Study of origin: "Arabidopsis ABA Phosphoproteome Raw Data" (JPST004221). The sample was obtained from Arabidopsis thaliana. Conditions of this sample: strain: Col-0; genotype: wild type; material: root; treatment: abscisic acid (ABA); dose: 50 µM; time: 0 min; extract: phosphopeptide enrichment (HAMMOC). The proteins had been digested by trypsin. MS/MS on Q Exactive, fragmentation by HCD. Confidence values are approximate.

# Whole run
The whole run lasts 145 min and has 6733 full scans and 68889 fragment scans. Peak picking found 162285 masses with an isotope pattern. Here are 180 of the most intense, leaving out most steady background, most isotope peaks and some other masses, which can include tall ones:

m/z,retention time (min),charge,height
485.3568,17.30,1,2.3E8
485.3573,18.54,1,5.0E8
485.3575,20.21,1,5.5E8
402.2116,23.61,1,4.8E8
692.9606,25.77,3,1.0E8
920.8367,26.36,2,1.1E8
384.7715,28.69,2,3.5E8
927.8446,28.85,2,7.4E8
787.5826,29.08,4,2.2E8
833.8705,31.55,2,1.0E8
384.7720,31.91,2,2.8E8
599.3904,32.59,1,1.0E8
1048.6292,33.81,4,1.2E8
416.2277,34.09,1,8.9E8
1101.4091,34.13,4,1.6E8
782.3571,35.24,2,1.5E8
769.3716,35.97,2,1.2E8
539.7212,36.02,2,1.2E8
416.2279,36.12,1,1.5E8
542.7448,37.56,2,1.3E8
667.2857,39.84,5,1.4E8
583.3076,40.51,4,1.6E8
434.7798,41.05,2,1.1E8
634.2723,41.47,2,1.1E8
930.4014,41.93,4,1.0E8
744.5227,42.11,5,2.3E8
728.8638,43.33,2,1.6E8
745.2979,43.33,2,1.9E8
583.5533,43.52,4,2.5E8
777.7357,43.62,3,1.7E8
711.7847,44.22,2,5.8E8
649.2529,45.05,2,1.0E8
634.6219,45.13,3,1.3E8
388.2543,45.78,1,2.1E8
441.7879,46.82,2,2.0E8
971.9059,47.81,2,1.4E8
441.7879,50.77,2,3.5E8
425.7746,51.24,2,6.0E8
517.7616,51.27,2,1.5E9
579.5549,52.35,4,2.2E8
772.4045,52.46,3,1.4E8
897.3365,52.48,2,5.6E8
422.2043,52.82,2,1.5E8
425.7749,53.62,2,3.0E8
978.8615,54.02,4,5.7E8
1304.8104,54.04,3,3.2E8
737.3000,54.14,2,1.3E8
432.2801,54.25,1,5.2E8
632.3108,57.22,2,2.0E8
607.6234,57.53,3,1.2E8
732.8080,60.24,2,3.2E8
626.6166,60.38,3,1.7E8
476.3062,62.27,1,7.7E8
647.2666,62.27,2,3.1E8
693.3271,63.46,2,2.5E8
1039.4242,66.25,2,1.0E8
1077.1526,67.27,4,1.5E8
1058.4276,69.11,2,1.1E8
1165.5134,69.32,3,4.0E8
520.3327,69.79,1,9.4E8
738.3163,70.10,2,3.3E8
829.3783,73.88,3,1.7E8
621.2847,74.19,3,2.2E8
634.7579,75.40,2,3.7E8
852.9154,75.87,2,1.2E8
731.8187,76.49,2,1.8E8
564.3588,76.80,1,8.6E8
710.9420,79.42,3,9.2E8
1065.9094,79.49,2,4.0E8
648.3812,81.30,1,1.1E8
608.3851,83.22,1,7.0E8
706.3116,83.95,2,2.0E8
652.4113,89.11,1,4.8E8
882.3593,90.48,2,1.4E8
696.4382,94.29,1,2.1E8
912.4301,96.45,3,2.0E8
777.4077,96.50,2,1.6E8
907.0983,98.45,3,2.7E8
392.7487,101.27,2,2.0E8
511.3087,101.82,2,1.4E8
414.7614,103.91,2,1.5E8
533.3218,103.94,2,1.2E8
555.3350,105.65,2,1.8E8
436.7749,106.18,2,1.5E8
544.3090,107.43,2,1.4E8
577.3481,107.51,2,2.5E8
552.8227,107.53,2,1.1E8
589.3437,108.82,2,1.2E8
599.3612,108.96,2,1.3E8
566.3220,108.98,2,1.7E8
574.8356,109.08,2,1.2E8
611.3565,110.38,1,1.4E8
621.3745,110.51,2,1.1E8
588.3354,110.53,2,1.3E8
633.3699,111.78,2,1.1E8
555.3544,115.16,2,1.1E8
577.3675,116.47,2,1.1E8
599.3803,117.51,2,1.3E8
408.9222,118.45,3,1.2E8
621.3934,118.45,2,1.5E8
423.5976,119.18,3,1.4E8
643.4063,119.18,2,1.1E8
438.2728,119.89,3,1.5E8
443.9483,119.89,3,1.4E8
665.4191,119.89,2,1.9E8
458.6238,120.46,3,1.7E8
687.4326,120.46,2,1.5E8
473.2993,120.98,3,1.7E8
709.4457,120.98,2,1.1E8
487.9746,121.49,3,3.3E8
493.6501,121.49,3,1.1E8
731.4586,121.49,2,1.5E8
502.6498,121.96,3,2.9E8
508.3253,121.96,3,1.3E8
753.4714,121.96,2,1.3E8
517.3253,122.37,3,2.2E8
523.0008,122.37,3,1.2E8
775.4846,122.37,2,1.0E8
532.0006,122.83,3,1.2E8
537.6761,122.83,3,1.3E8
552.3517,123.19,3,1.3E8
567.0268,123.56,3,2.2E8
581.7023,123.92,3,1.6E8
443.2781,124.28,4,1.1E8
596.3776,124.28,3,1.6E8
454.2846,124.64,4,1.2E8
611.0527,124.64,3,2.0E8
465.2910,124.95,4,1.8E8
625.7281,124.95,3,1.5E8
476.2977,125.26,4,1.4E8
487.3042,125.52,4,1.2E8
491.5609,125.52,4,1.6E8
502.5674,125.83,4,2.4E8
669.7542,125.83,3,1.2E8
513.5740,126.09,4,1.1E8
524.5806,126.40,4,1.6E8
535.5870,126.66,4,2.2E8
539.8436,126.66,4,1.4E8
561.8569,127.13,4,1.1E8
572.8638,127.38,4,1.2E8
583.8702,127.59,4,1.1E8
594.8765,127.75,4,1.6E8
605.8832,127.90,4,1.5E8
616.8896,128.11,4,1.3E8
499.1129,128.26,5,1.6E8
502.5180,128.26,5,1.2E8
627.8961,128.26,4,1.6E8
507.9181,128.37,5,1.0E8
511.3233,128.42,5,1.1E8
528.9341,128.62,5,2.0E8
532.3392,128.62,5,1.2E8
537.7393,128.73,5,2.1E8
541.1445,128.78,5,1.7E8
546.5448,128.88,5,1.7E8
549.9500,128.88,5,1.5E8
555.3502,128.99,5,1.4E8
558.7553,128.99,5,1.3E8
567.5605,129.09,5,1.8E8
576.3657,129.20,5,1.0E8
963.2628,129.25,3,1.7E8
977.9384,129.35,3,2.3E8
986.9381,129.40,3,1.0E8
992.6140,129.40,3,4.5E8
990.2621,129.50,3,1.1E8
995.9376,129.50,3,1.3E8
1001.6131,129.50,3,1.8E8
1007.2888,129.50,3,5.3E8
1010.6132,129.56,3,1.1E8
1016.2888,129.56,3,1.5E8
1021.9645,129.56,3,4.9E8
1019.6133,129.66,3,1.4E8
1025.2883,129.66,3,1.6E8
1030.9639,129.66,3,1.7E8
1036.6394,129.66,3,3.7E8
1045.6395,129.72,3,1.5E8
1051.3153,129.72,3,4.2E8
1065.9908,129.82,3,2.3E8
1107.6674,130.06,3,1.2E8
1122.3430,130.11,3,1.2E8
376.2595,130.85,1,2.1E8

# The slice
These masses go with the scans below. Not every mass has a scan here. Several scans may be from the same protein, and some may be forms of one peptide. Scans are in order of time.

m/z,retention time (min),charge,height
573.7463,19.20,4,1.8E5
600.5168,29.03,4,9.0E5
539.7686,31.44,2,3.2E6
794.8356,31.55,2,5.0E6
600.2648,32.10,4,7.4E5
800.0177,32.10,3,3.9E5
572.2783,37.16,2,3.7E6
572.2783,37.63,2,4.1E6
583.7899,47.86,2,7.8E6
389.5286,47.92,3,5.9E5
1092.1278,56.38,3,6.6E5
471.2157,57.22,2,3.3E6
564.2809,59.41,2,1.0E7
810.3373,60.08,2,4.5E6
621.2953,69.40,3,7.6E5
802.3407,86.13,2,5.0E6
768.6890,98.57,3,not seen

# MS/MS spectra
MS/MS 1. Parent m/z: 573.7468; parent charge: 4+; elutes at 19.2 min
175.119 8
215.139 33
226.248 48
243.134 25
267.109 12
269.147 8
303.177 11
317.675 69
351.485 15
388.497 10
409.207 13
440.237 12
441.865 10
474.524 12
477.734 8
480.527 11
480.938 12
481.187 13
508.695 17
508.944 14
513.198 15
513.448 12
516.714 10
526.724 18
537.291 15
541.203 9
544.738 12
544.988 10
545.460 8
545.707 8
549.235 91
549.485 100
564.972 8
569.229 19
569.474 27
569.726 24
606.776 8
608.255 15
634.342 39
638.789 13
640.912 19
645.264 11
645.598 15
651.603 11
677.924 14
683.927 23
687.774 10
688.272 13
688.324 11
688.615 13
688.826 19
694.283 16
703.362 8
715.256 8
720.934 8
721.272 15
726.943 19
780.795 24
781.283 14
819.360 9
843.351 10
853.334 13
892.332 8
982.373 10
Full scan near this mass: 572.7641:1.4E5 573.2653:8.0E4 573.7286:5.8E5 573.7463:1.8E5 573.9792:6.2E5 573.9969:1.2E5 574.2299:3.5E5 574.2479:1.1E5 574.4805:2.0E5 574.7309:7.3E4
Ranking: {"FKGGGGEGEVS[Phospho]DDHHQTQQAK": "40%", "FKGGGGEGEVSDDHHQT[Phospho]QQAK": "20%", "anything else": "40%"}
The peaks do not settle the modification site.
Matched peaks for the first candidate:
703.362: y6
687.774: y11(2+)
819.360: b9
638.789: y11-H3PO4(2+)
688.324: y12-H3PO4(2+)
688.272: y11(2+) iso1

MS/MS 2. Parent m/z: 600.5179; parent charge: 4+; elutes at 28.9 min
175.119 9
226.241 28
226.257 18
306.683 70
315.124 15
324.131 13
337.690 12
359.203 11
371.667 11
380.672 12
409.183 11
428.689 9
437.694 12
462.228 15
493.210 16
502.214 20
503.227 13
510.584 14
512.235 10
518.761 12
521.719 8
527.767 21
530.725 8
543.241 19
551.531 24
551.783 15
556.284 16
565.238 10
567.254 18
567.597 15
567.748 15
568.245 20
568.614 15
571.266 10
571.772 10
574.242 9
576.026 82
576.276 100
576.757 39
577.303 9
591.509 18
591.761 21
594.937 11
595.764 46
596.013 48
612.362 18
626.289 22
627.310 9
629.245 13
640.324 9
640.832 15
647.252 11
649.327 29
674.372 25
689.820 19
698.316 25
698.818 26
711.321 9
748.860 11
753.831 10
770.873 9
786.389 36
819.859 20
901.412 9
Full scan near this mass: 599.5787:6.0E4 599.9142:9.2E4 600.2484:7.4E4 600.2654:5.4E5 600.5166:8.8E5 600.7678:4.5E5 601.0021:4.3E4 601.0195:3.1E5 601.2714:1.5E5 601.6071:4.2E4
Ranking: {"EHNHELGGEGSVEETT[Phospho]PRPSR at M+1": "90%", "EHNHELGGEGSVEET[Phospho]TPRPSR at M+1": "5%"}
The peaks do not settle the modification site.
Matched peaks for the first candidate:
175.119: y1
359.203: y3
612.362: y5
306.683: y5(2+)
512.235: y8(2+)
576.757: y9(2+)
626.289: y10(2+)
698.316: y12(2+)
819.859: y15(2+)
711.321: y19(3+)
647.252: b5
324.131: b5(2+)
380.672: b6(2+)
409.183: b7(2+)
437.694: b8(2+)
502.214: b9(2+)
530.725: b10(2+)
574.242: b11(2+)
503.227: y8-H2O(2+)
527.767: y9-H3PO4(2+)
567.748: y9-H2O(2+)
568.245: y9-NH3(2+)
577.303: y10-H3PO4(2+)
649.327: y12-H3PO4(2+)
753.831: y13-H2O(2+)
770.873: y15-H3PO4(2+)
629.245: b5-H2O
315.124: b5-H2O(2+)
371.667: b6-H2O(2+)
428.689: b8-H2O(2+)
493.210: b9-H2O(2+)
521.719: b10-H2O(2+)
565.238: b11-H2O(2+)
595.764: parent-H2O(4+)
596.013: parent-NH3(4+)
698.818: y12(2+) iso1

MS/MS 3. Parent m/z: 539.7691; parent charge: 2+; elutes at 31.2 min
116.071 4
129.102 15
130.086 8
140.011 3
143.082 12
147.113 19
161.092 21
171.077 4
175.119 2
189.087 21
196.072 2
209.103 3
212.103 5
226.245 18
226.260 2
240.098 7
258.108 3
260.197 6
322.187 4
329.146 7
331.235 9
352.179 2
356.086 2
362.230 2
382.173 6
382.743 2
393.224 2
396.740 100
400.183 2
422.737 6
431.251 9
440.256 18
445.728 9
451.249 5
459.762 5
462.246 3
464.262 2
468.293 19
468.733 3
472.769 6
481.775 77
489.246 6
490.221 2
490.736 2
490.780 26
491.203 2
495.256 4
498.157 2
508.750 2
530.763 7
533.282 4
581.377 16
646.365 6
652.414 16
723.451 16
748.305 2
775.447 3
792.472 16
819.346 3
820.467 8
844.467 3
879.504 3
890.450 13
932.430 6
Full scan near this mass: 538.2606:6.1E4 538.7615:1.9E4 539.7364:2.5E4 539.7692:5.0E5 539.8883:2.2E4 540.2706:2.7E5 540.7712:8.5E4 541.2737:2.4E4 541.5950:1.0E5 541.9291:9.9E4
Ranking: {"TSS[Phospho]AAIHALK": "99%"}
Matched peaks:
147.113: y1
260.197: y2
331.235: y3
468.293: y4
581.377: y5
652.414: y6
723.451: y7
362.230: y7(2+)
890.450: y8
445.728: y8(2+)
489.246: y9(2+)
189.087: b2
356.086: b3
498.157: b5
748.305: b7
819.346: b8
932.430: b9
129.102: y1-H2O
130.086: y1-NH3
792.472: y8-H3PO4
396.740: y8-H3PO4(2+)
879.504: y9-H3PO4
440.256: y9-H3PO4(2+)
171.077: b2-H2O
258.108: b3-H3PO4
329.146: b4-H3PO4
400.183: b5-H3PO4
161.092: a2
490.780: parent-H3PO4(2+)
530.763: parent-H2O(2+)
143.082: internal AA
209.103: internal HA
322.187: internal AIH
393.224: internal AAIH

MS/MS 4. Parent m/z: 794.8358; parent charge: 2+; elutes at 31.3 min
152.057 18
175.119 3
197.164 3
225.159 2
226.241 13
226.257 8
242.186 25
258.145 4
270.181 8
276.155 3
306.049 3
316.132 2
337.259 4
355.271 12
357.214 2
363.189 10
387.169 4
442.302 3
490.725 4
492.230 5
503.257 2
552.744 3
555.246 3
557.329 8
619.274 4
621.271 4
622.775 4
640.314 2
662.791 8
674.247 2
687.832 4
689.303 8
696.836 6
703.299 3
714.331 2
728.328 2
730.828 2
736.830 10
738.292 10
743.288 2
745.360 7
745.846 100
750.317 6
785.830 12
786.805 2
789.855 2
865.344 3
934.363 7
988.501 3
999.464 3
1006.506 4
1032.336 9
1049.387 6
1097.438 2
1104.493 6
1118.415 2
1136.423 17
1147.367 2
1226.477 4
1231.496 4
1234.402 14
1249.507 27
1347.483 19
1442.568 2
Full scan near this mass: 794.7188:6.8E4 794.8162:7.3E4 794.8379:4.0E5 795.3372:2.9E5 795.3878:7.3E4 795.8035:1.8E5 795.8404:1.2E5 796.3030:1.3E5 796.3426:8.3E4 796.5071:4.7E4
Ranking: {"LKLSDS[Phospho]DEEESEK": "99%"}
Matched peaks:
276.155: y2
363.189: y3
492.230: y4
621.271: y5
750.317: y6
865.344: y7
1032.336: y8
1147.367: y9
1234.402: y10
1347.483: y11
674.247: y11(2+)
738.292: y12(2+)
242.186: b2
355.271: b3
442.302: b4
557.329: b5
1097.438: b9
1226.477: b10
1442.568: b12
258.145: y2-H2O
934.363: y8-H3PO4
1049.387: y9-H3PO4
1136.423: y10-H3PO4
1249.507: y11-H3PO4
689.303: y12-H3PO4(2+)
225.159: b2-NH3
337.259: b3-H2O
999.464: b9-H3PO4
745.846: parent-H3PO4(2+)
785.830: parent-H2O(2+)

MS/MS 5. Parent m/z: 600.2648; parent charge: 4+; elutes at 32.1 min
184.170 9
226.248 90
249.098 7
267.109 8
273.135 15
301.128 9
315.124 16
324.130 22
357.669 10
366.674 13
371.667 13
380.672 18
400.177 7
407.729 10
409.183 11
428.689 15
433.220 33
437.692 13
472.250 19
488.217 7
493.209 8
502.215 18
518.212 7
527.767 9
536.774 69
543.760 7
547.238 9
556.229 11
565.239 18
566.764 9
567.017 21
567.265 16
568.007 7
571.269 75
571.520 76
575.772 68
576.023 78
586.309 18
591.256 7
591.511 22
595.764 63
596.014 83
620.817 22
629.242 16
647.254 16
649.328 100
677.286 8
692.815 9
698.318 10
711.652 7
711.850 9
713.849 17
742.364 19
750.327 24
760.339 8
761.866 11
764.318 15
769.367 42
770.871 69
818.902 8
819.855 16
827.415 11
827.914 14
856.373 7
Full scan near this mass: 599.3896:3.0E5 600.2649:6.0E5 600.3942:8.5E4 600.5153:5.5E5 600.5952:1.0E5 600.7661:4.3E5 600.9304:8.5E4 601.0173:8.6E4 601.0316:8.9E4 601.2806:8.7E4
Ranking: {"EHNHELGGEGS[Phospho]VEETTPRPSR": "99%"}
Matched peaks:
407.729: y7(2+)
472.250: y8(2+)
536.774: y9(2+)
586.309: y10(2+)
698.318: y12(2+)
819.855: y15(2+)
568.007: y20(4+)
267.109: b2
518.212: b4
647.254: b5
324.130: b5(2+)
760.339: b6
380.672: b6(2+)
409.183: b7(2+)
437.692: b8(2+)
502.215: b9(2+)
527.767: y9-H2O(2+)
620.817: y11-H3PO4(2+)
649.328: y12-H3PO4(2+)
713.849: y13-H3PO4(2+)
742.364: y14-H3PO4(2+)
770.871: y15-H3PO4(2+)
827.415: y16-H3PO4(2+)
249.098: b2-H2O
629.242: b5-H2O
315.124: b5-H2O(2+)
371.667: b6-H2O(2+)
400.177: b7-H2O(2+)
856.373: b8-H2O
428.689: b8-H2O(2+)
493.209: b9-H2O(2+)
565.239: b11-H3PO4(2+)
575.772: parent-H3PO4(4+)
595.764: parent-H2O(4+)
596.014: parent-NH3(4+)
576.023: parent-H3PO4(4+) iso1
827.914: y16-H3PO4(2+) iso1

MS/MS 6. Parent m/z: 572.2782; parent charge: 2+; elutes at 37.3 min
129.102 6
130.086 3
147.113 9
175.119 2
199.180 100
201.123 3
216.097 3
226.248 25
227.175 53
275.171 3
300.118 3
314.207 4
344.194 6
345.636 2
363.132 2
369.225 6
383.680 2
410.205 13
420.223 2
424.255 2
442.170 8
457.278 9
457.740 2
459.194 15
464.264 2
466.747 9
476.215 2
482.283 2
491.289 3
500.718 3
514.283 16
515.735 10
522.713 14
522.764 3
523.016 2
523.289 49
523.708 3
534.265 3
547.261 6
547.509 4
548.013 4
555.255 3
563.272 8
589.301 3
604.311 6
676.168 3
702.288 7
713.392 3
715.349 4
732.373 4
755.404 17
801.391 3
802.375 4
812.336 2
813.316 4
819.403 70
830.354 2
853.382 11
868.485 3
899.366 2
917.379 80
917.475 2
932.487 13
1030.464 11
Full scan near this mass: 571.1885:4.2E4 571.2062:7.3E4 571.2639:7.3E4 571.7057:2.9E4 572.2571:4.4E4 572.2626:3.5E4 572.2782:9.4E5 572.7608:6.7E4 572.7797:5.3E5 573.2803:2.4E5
Ranking: {"ILSQM[Oxidation]LS[Phospho]QK": "99%"}
Matched peaks:
147.113: y1
275.171: y2
442.170: y3
555.255: y4
702.288: y5
830.354: y6
917.379: y7
459.194: y7(2+)
1030.464: y8
515.735: y8(2+)
227.175: b2
314.207: b3
589.301: b5
129.102: y1-H2O
130.086: y1-NH3
344.194: y3-H3PO4
457.278: y4-H3PO4
604.311: y5-H3PO4
732.373: y6-H3PO4
812.336: y6-H2O
813.316: y6-NH3
819.403: y7-H3PO4
853.382: y7-CH4SO
899.366: y7-H2O
410.205: y7-H3PO4(2+)
932.487: y8-H3PO4
466.747: y8-H3PO4(2+)
424.255: b4-H2O
199.180: a2
523.289: parent-H3PO4(2+)
563.272: parent-H2O(2+)
201.123: internal LS
216.097: internal SQ
363.132: internal SQM[Oxidation]
476.215: internal LSQM[Oxidation]

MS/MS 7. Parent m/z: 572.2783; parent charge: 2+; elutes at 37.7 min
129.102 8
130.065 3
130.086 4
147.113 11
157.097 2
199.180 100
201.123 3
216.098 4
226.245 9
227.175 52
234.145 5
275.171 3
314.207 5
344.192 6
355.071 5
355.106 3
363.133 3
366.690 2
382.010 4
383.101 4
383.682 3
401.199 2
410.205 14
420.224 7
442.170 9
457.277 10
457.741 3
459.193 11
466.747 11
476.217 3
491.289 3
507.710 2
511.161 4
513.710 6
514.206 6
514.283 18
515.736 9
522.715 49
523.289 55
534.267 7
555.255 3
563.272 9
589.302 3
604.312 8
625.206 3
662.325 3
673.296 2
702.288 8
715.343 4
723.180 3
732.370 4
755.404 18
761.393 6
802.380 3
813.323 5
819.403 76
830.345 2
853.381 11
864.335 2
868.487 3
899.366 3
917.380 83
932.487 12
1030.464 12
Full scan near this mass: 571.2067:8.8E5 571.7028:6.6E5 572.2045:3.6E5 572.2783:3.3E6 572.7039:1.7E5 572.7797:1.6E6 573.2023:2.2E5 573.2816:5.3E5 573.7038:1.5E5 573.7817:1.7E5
Same precursor as scan 6 and at about the same time. The peaks in common include that scan's y3, y4, y5, y6, y7, y7(2+), y8 and y8(2+).
Ranking: {"ILSQM[Oxidation]LS[Phospho]QK": "99%"}
Matched peaks:
147.113: y1
275.171: y2
442.170: y3
555.255: y4
702.288: y5
830.345: y6
917.380: y7
459.193: y7(2+)
1030.464: y8
515.736: y8(2+)
227.175: b2
314.207: b3
589.302: b5
129.102: y1-H2O
130.086: y1-NH3
344.192: y3-H3PO4
457.277: y4-H3PO4
604.312: y5-H3PO4
732.370: y6-H3PO4
813.323: y6-NH3
366.690: y6-H3PO4(2+)
819.403: y7-H3PO4
853.381: y7-CH4SO
899.366: y7-H2O
410.205: y7-H3PO4(2+)
932.487: y8-H3PO4
466.747: y8-H3PO4(2+)
199.180: a2
523.289: parent-H3PO4(2+)
563.272: parent-H2O(2+)
201.123: internal LS
216.098: internal SQ
363.133: internal SQM[Oxidation]
476.217: internal LSQM[Oxidation]

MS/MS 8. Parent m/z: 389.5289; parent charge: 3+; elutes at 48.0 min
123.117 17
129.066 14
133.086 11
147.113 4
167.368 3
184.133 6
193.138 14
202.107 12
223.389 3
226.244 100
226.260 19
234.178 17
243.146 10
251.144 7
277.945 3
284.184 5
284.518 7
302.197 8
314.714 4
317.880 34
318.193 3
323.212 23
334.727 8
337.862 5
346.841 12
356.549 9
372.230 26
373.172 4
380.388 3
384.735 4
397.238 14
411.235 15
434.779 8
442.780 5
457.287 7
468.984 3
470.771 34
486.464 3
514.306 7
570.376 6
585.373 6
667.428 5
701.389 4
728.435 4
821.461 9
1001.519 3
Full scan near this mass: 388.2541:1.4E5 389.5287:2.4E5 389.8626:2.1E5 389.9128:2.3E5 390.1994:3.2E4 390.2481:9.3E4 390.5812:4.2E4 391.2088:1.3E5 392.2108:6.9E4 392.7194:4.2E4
Ranking: {"GAFS[Phospho]GPLGRPK": "99%"}
Matched peaks:
147.113: y1
457.287: y4
570.376: y5
667.428: y6
346.841: y9(3+)
129.066: b2
397.238: y8-H3PO4(2+)
470.771: y9-H3PO4(2+)

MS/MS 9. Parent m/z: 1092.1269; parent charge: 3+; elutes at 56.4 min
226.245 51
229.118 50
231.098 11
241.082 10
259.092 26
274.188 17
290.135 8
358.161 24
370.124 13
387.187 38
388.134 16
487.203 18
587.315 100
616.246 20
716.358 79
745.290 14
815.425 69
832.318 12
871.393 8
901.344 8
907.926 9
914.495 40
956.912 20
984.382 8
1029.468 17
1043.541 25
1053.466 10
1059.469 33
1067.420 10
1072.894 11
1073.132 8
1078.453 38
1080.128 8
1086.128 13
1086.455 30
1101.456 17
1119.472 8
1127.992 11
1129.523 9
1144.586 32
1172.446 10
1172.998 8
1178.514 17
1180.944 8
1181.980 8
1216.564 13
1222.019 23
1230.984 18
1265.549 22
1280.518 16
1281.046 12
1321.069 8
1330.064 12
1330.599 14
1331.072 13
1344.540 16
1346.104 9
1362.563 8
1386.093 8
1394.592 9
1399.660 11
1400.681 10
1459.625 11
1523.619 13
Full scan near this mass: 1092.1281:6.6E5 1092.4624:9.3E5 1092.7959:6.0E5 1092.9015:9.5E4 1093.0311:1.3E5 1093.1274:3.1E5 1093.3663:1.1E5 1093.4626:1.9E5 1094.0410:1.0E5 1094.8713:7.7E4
Ranking: {"VEEEEESSTVNEGDDKS[Phospho]GETEVVEPSEVR": "99%"}
Matched peaks:
274.188: y2
587.315: y5
716.358: y6
815.425: y7
914.495: y8
1043.541: y9
1144.586: y10
956.912: y17(2+)
1078.453: y19(2+)
1127.992: y20(2+)
1178.514: y21(2+)
1222.019: y22(2+)
1265.549: y23(2+)
1330.064: y24(2+)
1394.592: y25(2+)
1523.619: y27(2+)
229.118: b2
358.161: b3
487.203: b4
616.246: b5
745.290: b6
832.318: b7
1119.472: b10
1362.563: b12
1180.944: b21(2+)
1344.540: b24(2+)
1399.660: y13-H3PO4
907.926: y17-H3PO4(2+)
1029.468: y19-H3PO4(2+)
1129.523: y21-H3PO4(2+)
1216.564: y23-H3PO4(2+)
1321.069: y24-H2O(2+)
901.344: b8-H2O
1101.456: b10-H2O
1059.469: parent-H3PO4(3+)
1086.128: parent-H2O(3+)
1086.455: parent-NH3(3+)
231.098: internal ET
241.082: internal EE-H2O
259.092: internal EE
370.124: internal EEE-H2O
388.134: internal EEE

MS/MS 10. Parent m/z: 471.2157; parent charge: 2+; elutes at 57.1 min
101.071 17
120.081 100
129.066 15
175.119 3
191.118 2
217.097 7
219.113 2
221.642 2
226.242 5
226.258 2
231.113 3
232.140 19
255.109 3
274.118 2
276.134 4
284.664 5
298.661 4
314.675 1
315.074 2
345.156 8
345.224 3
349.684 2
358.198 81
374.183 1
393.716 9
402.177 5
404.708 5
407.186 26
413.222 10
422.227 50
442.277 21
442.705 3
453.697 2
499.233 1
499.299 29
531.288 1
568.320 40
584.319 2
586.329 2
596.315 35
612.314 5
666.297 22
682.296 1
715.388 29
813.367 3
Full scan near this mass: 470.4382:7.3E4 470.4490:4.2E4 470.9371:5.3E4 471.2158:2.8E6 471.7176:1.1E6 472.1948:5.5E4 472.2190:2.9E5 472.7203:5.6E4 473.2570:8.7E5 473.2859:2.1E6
Against scan 8, this peptide measures about 225.15 Da lighter. Shared peaks include scan 8's b2. Moved by the same mass: that scan's y4 to 232.140 (y2 here), y5 to 345.224 (y3 here), y6 to 442.277 (y4 here).
Ranking: {"GAFS[Phospho]GPLGR": "99%"}
Matched peaks:
175.119: y1
232.140: y2
345.224: y3
442.277: y4
221.642: y4(2+)
499.299: y5
666.297: y6
813.367: y7
407.186: y7(2+)
442.705: y8(2+)
129.066: b2
276.134: b3
568.320: y6-H3PO4
284.664: y6-H3PO4(2+)
715.388: y7-H3PO4
358.198: y7-H3PO4(2+)
393.716: y8-H3PO4(2+)
345.156: b4-H3PO4
402.177: b5-H3PO4
499.233: b6-H3PO4
612.314: b7-H3PO4
101.071: a2
422.227: parent-H3PO4(2+)
191.118: internal AF-CO
219.113: internal AF
315.074: internal FS[Phospho]
120.081: immonium F

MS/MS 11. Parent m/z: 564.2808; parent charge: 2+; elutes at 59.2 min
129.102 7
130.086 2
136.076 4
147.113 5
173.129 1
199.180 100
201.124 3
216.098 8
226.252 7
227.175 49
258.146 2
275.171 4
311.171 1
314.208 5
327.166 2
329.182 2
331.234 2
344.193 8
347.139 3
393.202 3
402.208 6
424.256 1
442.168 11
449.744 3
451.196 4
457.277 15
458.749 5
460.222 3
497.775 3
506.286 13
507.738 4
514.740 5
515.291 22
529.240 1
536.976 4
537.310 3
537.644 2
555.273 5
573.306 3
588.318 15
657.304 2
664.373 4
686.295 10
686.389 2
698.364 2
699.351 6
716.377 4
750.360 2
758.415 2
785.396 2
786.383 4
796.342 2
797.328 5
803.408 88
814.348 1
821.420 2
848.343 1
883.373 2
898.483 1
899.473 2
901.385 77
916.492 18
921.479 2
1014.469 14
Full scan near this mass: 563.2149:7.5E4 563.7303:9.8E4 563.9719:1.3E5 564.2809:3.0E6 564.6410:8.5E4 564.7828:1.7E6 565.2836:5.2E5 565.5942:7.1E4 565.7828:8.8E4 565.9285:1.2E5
Compared with scan 6, the neutral mass is about 15.99 Da lighter. Recurring here: that scan's b2, b3, y1, y2 and y3. Shifted by that mass, divided by the ion's charge: scan 6's b5 to 573.306, y5 to 686.295, y6 to 814.348, y7 to 901.385, y7(2+) to 451.196.
Ranking: {"ILSQMLS[Phospho]QK": "99%"}
Matched peaks:
147.113: y1
275.171: y2
442.168: y3
686.295: y5
814.348: y6
901.385: y7
451.196: y7(2+)
1014.469: y8
507.738: y8(2+)
227.175: b2
314.208: b3
573.306: b5
686.389: b6
129.102: y1-H2O
130.086: y1-NH3
258.146: y2-NH3
344.193: y3-H3PO4
457.277: y4-H3PO4
588.318: y5-H3PO4
716.377: y6-H3PO4
796.342: y6-H2O
797.328: y6-NH3
803.408: y7-H3PO4
883.373: y7-H2O
402.208: y7-H3PO4(2+)
916.492: y8-H3PO4
458.749: y8-H3PO4(2+)
424.256: b4-H2O
199.180: a2
515.291: parent-H3PO4(2+)
555.273: parent-H2O(2+)
173.129: internal LS-CO
201.124: internal LS
216.098: internal SQ
311.171: internal LSQ-H2O
329.182: internal LSQ
347.139: internal SQM
460.222: internal LSQM

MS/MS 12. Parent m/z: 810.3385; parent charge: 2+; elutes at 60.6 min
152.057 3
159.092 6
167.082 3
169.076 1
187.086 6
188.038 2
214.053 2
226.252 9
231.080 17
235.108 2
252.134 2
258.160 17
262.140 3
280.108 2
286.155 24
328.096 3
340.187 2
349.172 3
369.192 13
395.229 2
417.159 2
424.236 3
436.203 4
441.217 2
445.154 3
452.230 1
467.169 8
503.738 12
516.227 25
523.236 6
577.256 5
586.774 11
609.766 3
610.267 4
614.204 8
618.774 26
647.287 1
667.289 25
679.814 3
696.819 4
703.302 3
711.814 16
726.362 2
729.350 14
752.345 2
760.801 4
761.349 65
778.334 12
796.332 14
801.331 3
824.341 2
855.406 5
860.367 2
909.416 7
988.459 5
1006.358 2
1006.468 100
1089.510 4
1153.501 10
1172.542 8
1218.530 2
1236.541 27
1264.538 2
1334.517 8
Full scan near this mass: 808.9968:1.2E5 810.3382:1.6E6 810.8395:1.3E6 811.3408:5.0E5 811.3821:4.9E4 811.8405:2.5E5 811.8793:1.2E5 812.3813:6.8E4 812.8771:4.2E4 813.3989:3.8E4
Ranking: {"VWT[Phospho]M[Oxidation]PLEGSSSSDK": "99%"}
Matched peaks:
262.140: y2
349.172: y3
436.203: y4
523.236: y5
610.267: y6
667.289: y7
796.332: y8
909.416: y9
1006.468: y10
503.738: y10(2+)
1153.501: y11
577.256: y11(2+)
1334.517: y12
760.801: y13(2+)
286.155: b2
467.169: b3
614.204: b4
824.341: b6
988.459: y10-H2O
1089.510: y11-CH4SO
1236.541: y12-H3PO4
618.774: y12-H3PO4(2+)
711.814: y13-H3PO4(2+)
369.192: b3-H3PO4
516.227: b4-H3PO4
726.362: b6-H3PO4
855.406: b7-H3PO4
258.160: a2
761.349: parent-H3PO4(2+)
778.334: parent-CH4SO(2+)
801.331: parent-H2O(2+)
340.187: internal PLE
159.092: immonium W

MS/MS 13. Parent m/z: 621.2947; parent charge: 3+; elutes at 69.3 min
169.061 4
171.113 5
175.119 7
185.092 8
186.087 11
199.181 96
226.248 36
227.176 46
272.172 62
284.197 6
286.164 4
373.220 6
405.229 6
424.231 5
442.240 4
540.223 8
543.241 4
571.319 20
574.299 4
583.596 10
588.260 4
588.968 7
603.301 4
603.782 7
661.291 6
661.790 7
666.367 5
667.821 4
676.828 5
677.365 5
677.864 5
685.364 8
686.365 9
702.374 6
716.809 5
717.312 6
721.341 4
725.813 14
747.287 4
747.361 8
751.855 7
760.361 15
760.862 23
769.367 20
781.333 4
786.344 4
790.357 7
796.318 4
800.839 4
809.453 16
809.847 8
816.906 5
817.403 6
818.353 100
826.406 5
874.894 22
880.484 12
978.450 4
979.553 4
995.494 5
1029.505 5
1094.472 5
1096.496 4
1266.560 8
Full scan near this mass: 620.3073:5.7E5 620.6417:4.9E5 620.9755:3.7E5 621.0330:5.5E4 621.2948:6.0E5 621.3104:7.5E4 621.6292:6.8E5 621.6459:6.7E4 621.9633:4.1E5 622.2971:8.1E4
Ranking: {"ILGQEDLDSTHITS[Phospho]PR": "90%", "ILGQEDLDSTHIT[Phospho]SPR": "5%"}
The peaks do not settle the modification site.
Matched peaks for the first candidate:
175.119: y1
272.172: y2
540.223: y4
790.357: y6
978.450: y8
603.782: y10(2+)
661.291: y11(2+)
725.813: y12(2+)
818.353: y14(2+)
874.894: y15(2+)
583.596: y15(3+)
227.176: b2
284.197: b3
442.240: y4-H3PO4
995.494: y9-H3PO4
676.828: y12-H3PO4(2+)
716.809: y12-H2O(2+)
781.333: y13-NH3(2+)
769.367: y14-H3PO4(2+)
809.847: y14-NH3(2+)
199.181: a2
171.113: internal LG
186.087: internal GQ
661.790: y11(2+) iso1
717.312: y12-H2O(2+) iso1

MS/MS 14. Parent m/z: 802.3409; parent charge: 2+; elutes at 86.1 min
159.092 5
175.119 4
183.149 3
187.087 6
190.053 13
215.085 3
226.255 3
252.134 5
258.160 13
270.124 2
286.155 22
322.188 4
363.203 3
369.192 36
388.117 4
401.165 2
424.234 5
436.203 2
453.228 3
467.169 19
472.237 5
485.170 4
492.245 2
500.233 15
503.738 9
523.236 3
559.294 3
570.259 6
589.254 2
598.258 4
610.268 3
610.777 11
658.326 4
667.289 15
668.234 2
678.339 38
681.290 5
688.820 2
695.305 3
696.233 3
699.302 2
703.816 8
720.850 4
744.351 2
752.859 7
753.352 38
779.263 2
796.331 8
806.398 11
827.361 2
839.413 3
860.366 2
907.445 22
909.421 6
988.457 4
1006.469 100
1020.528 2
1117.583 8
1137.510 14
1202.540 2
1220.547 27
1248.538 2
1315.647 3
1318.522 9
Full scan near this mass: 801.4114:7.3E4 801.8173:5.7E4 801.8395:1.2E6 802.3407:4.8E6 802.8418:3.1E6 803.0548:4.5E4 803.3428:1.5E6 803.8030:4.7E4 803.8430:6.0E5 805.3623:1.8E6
Against scan 12, this peptide measures about 16.00 Da lighter. Recurring here: that scan's y4, y5, y6, y7, y8, y9, y10 and y10(2+). Shifted by that mass: that scan's y11 to 1137.510, y12 to 1318.522.
Ranking: {"VWT[Phospho]MPLEGSSSSDK": "99%"}
Matched peaks:
436.203: y4
523.236: y5
610.268: y6
667.289: y7
796.331: y8
909.421: y9
1006.469: y10
503.738: y10(2+)
1137.510: y11
1318.522: y12
286.155: b2
467.169: b3
988.457: y10-H2O
1220.547: y12-H3PO4
610.777: y12-H3PO4(2+)
703.816: y13-H3PO4(2+)
369.192: b3-H3PO4
500.233: b4-H3PO4
839.413: b7-H3PO4
258.160: a2
753.352: parent-H3PO4(2+)
159.092: immonium W

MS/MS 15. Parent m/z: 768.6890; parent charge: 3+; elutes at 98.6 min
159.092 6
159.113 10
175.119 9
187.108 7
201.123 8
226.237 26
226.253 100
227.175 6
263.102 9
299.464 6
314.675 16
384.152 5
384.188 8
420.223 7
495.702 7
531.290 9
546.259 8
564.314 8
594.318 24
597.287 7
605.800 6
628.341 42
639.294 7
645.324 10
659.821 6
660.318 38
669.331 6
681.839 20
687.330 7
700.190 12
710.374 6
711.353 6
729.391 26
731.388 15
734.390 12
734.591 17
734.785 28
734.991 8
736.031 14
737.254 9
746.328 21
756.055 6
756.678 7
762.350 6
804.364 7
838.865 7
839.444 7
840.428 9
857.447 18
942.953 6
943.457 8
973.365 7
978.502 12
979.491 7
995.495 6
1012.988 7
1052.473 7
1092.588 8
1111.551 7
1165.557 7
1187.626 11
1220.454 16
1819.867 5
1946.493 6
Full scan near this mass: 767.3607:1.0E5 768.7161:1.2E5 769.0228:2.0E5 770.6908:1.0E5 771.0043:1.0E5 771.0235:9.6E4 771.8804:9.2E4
Ranking: no reliable match

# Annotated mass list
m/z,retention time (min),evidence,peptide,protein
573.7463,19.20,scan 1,FKGGGGEGEVS[Phospho]DDHHQTQQAK (only a guess),"FRS12, if the peptide is right"
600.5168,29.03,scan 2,EHNHELGGEGSVEETT[Phospho]PRPSR at M+1 (site uncertain),FRS12
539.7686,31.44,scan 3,TSS[Phospho]AAIHALK,RBOHD
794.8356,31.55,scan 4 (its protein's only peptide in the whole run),LKLSDS[Phospho]DEEESEK,RH7 (rests on one peptide)
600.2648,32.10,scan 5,EHNHELGGEGS[Phospho]VEETTPRPSR,FRS12
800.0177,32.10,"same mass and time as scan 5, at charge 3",EHNHELGGEGS[Phospho]VEETTPRPSR,FRS12
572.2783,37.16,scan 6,ILSQM[Oxidation]LS[Phospho]QK,RBOHD
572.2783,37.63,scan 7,ILSQM[Oxidation]LS[Phospho]QK,RBOHD
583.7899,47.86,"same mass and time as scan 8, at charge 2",GAFS[Phospho]GPLGRPK,RBOHD
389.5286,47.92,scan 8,GAFS[Phospho]GPLGRPK,RBOHD
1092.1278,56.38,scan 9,VEEEEESSTVNEGDDKS[Phospho]GETEVVEPSEVR,HSP90-5
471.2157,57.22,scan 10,GAFS[Phospho]GPLGR,RBOHD
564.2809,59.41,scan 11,ILSQMLS[Phospho]QK,RBOHD
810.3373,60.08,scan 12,VWT[Phospho]M[Oxidation]PLEGSSSSDK,UGT80A2
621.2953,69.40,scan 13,ILGQEDLDSTHITS[Phospho]PR (site uncertain),PWO1
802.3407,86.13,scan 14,VWT[Phospho]MPLEGSSSSDK,UGT80A2
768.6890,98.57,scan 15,unassigned,-

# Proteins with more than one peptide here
- Scans 3, 6, 7, 8, 10 and 11: 4 peptides of Respiratory burst oxidase homolog protein D (RBOHD, Q9FIJ0). These scans cover residues 36-46, 161-170 and 341-349 of its 921 residues.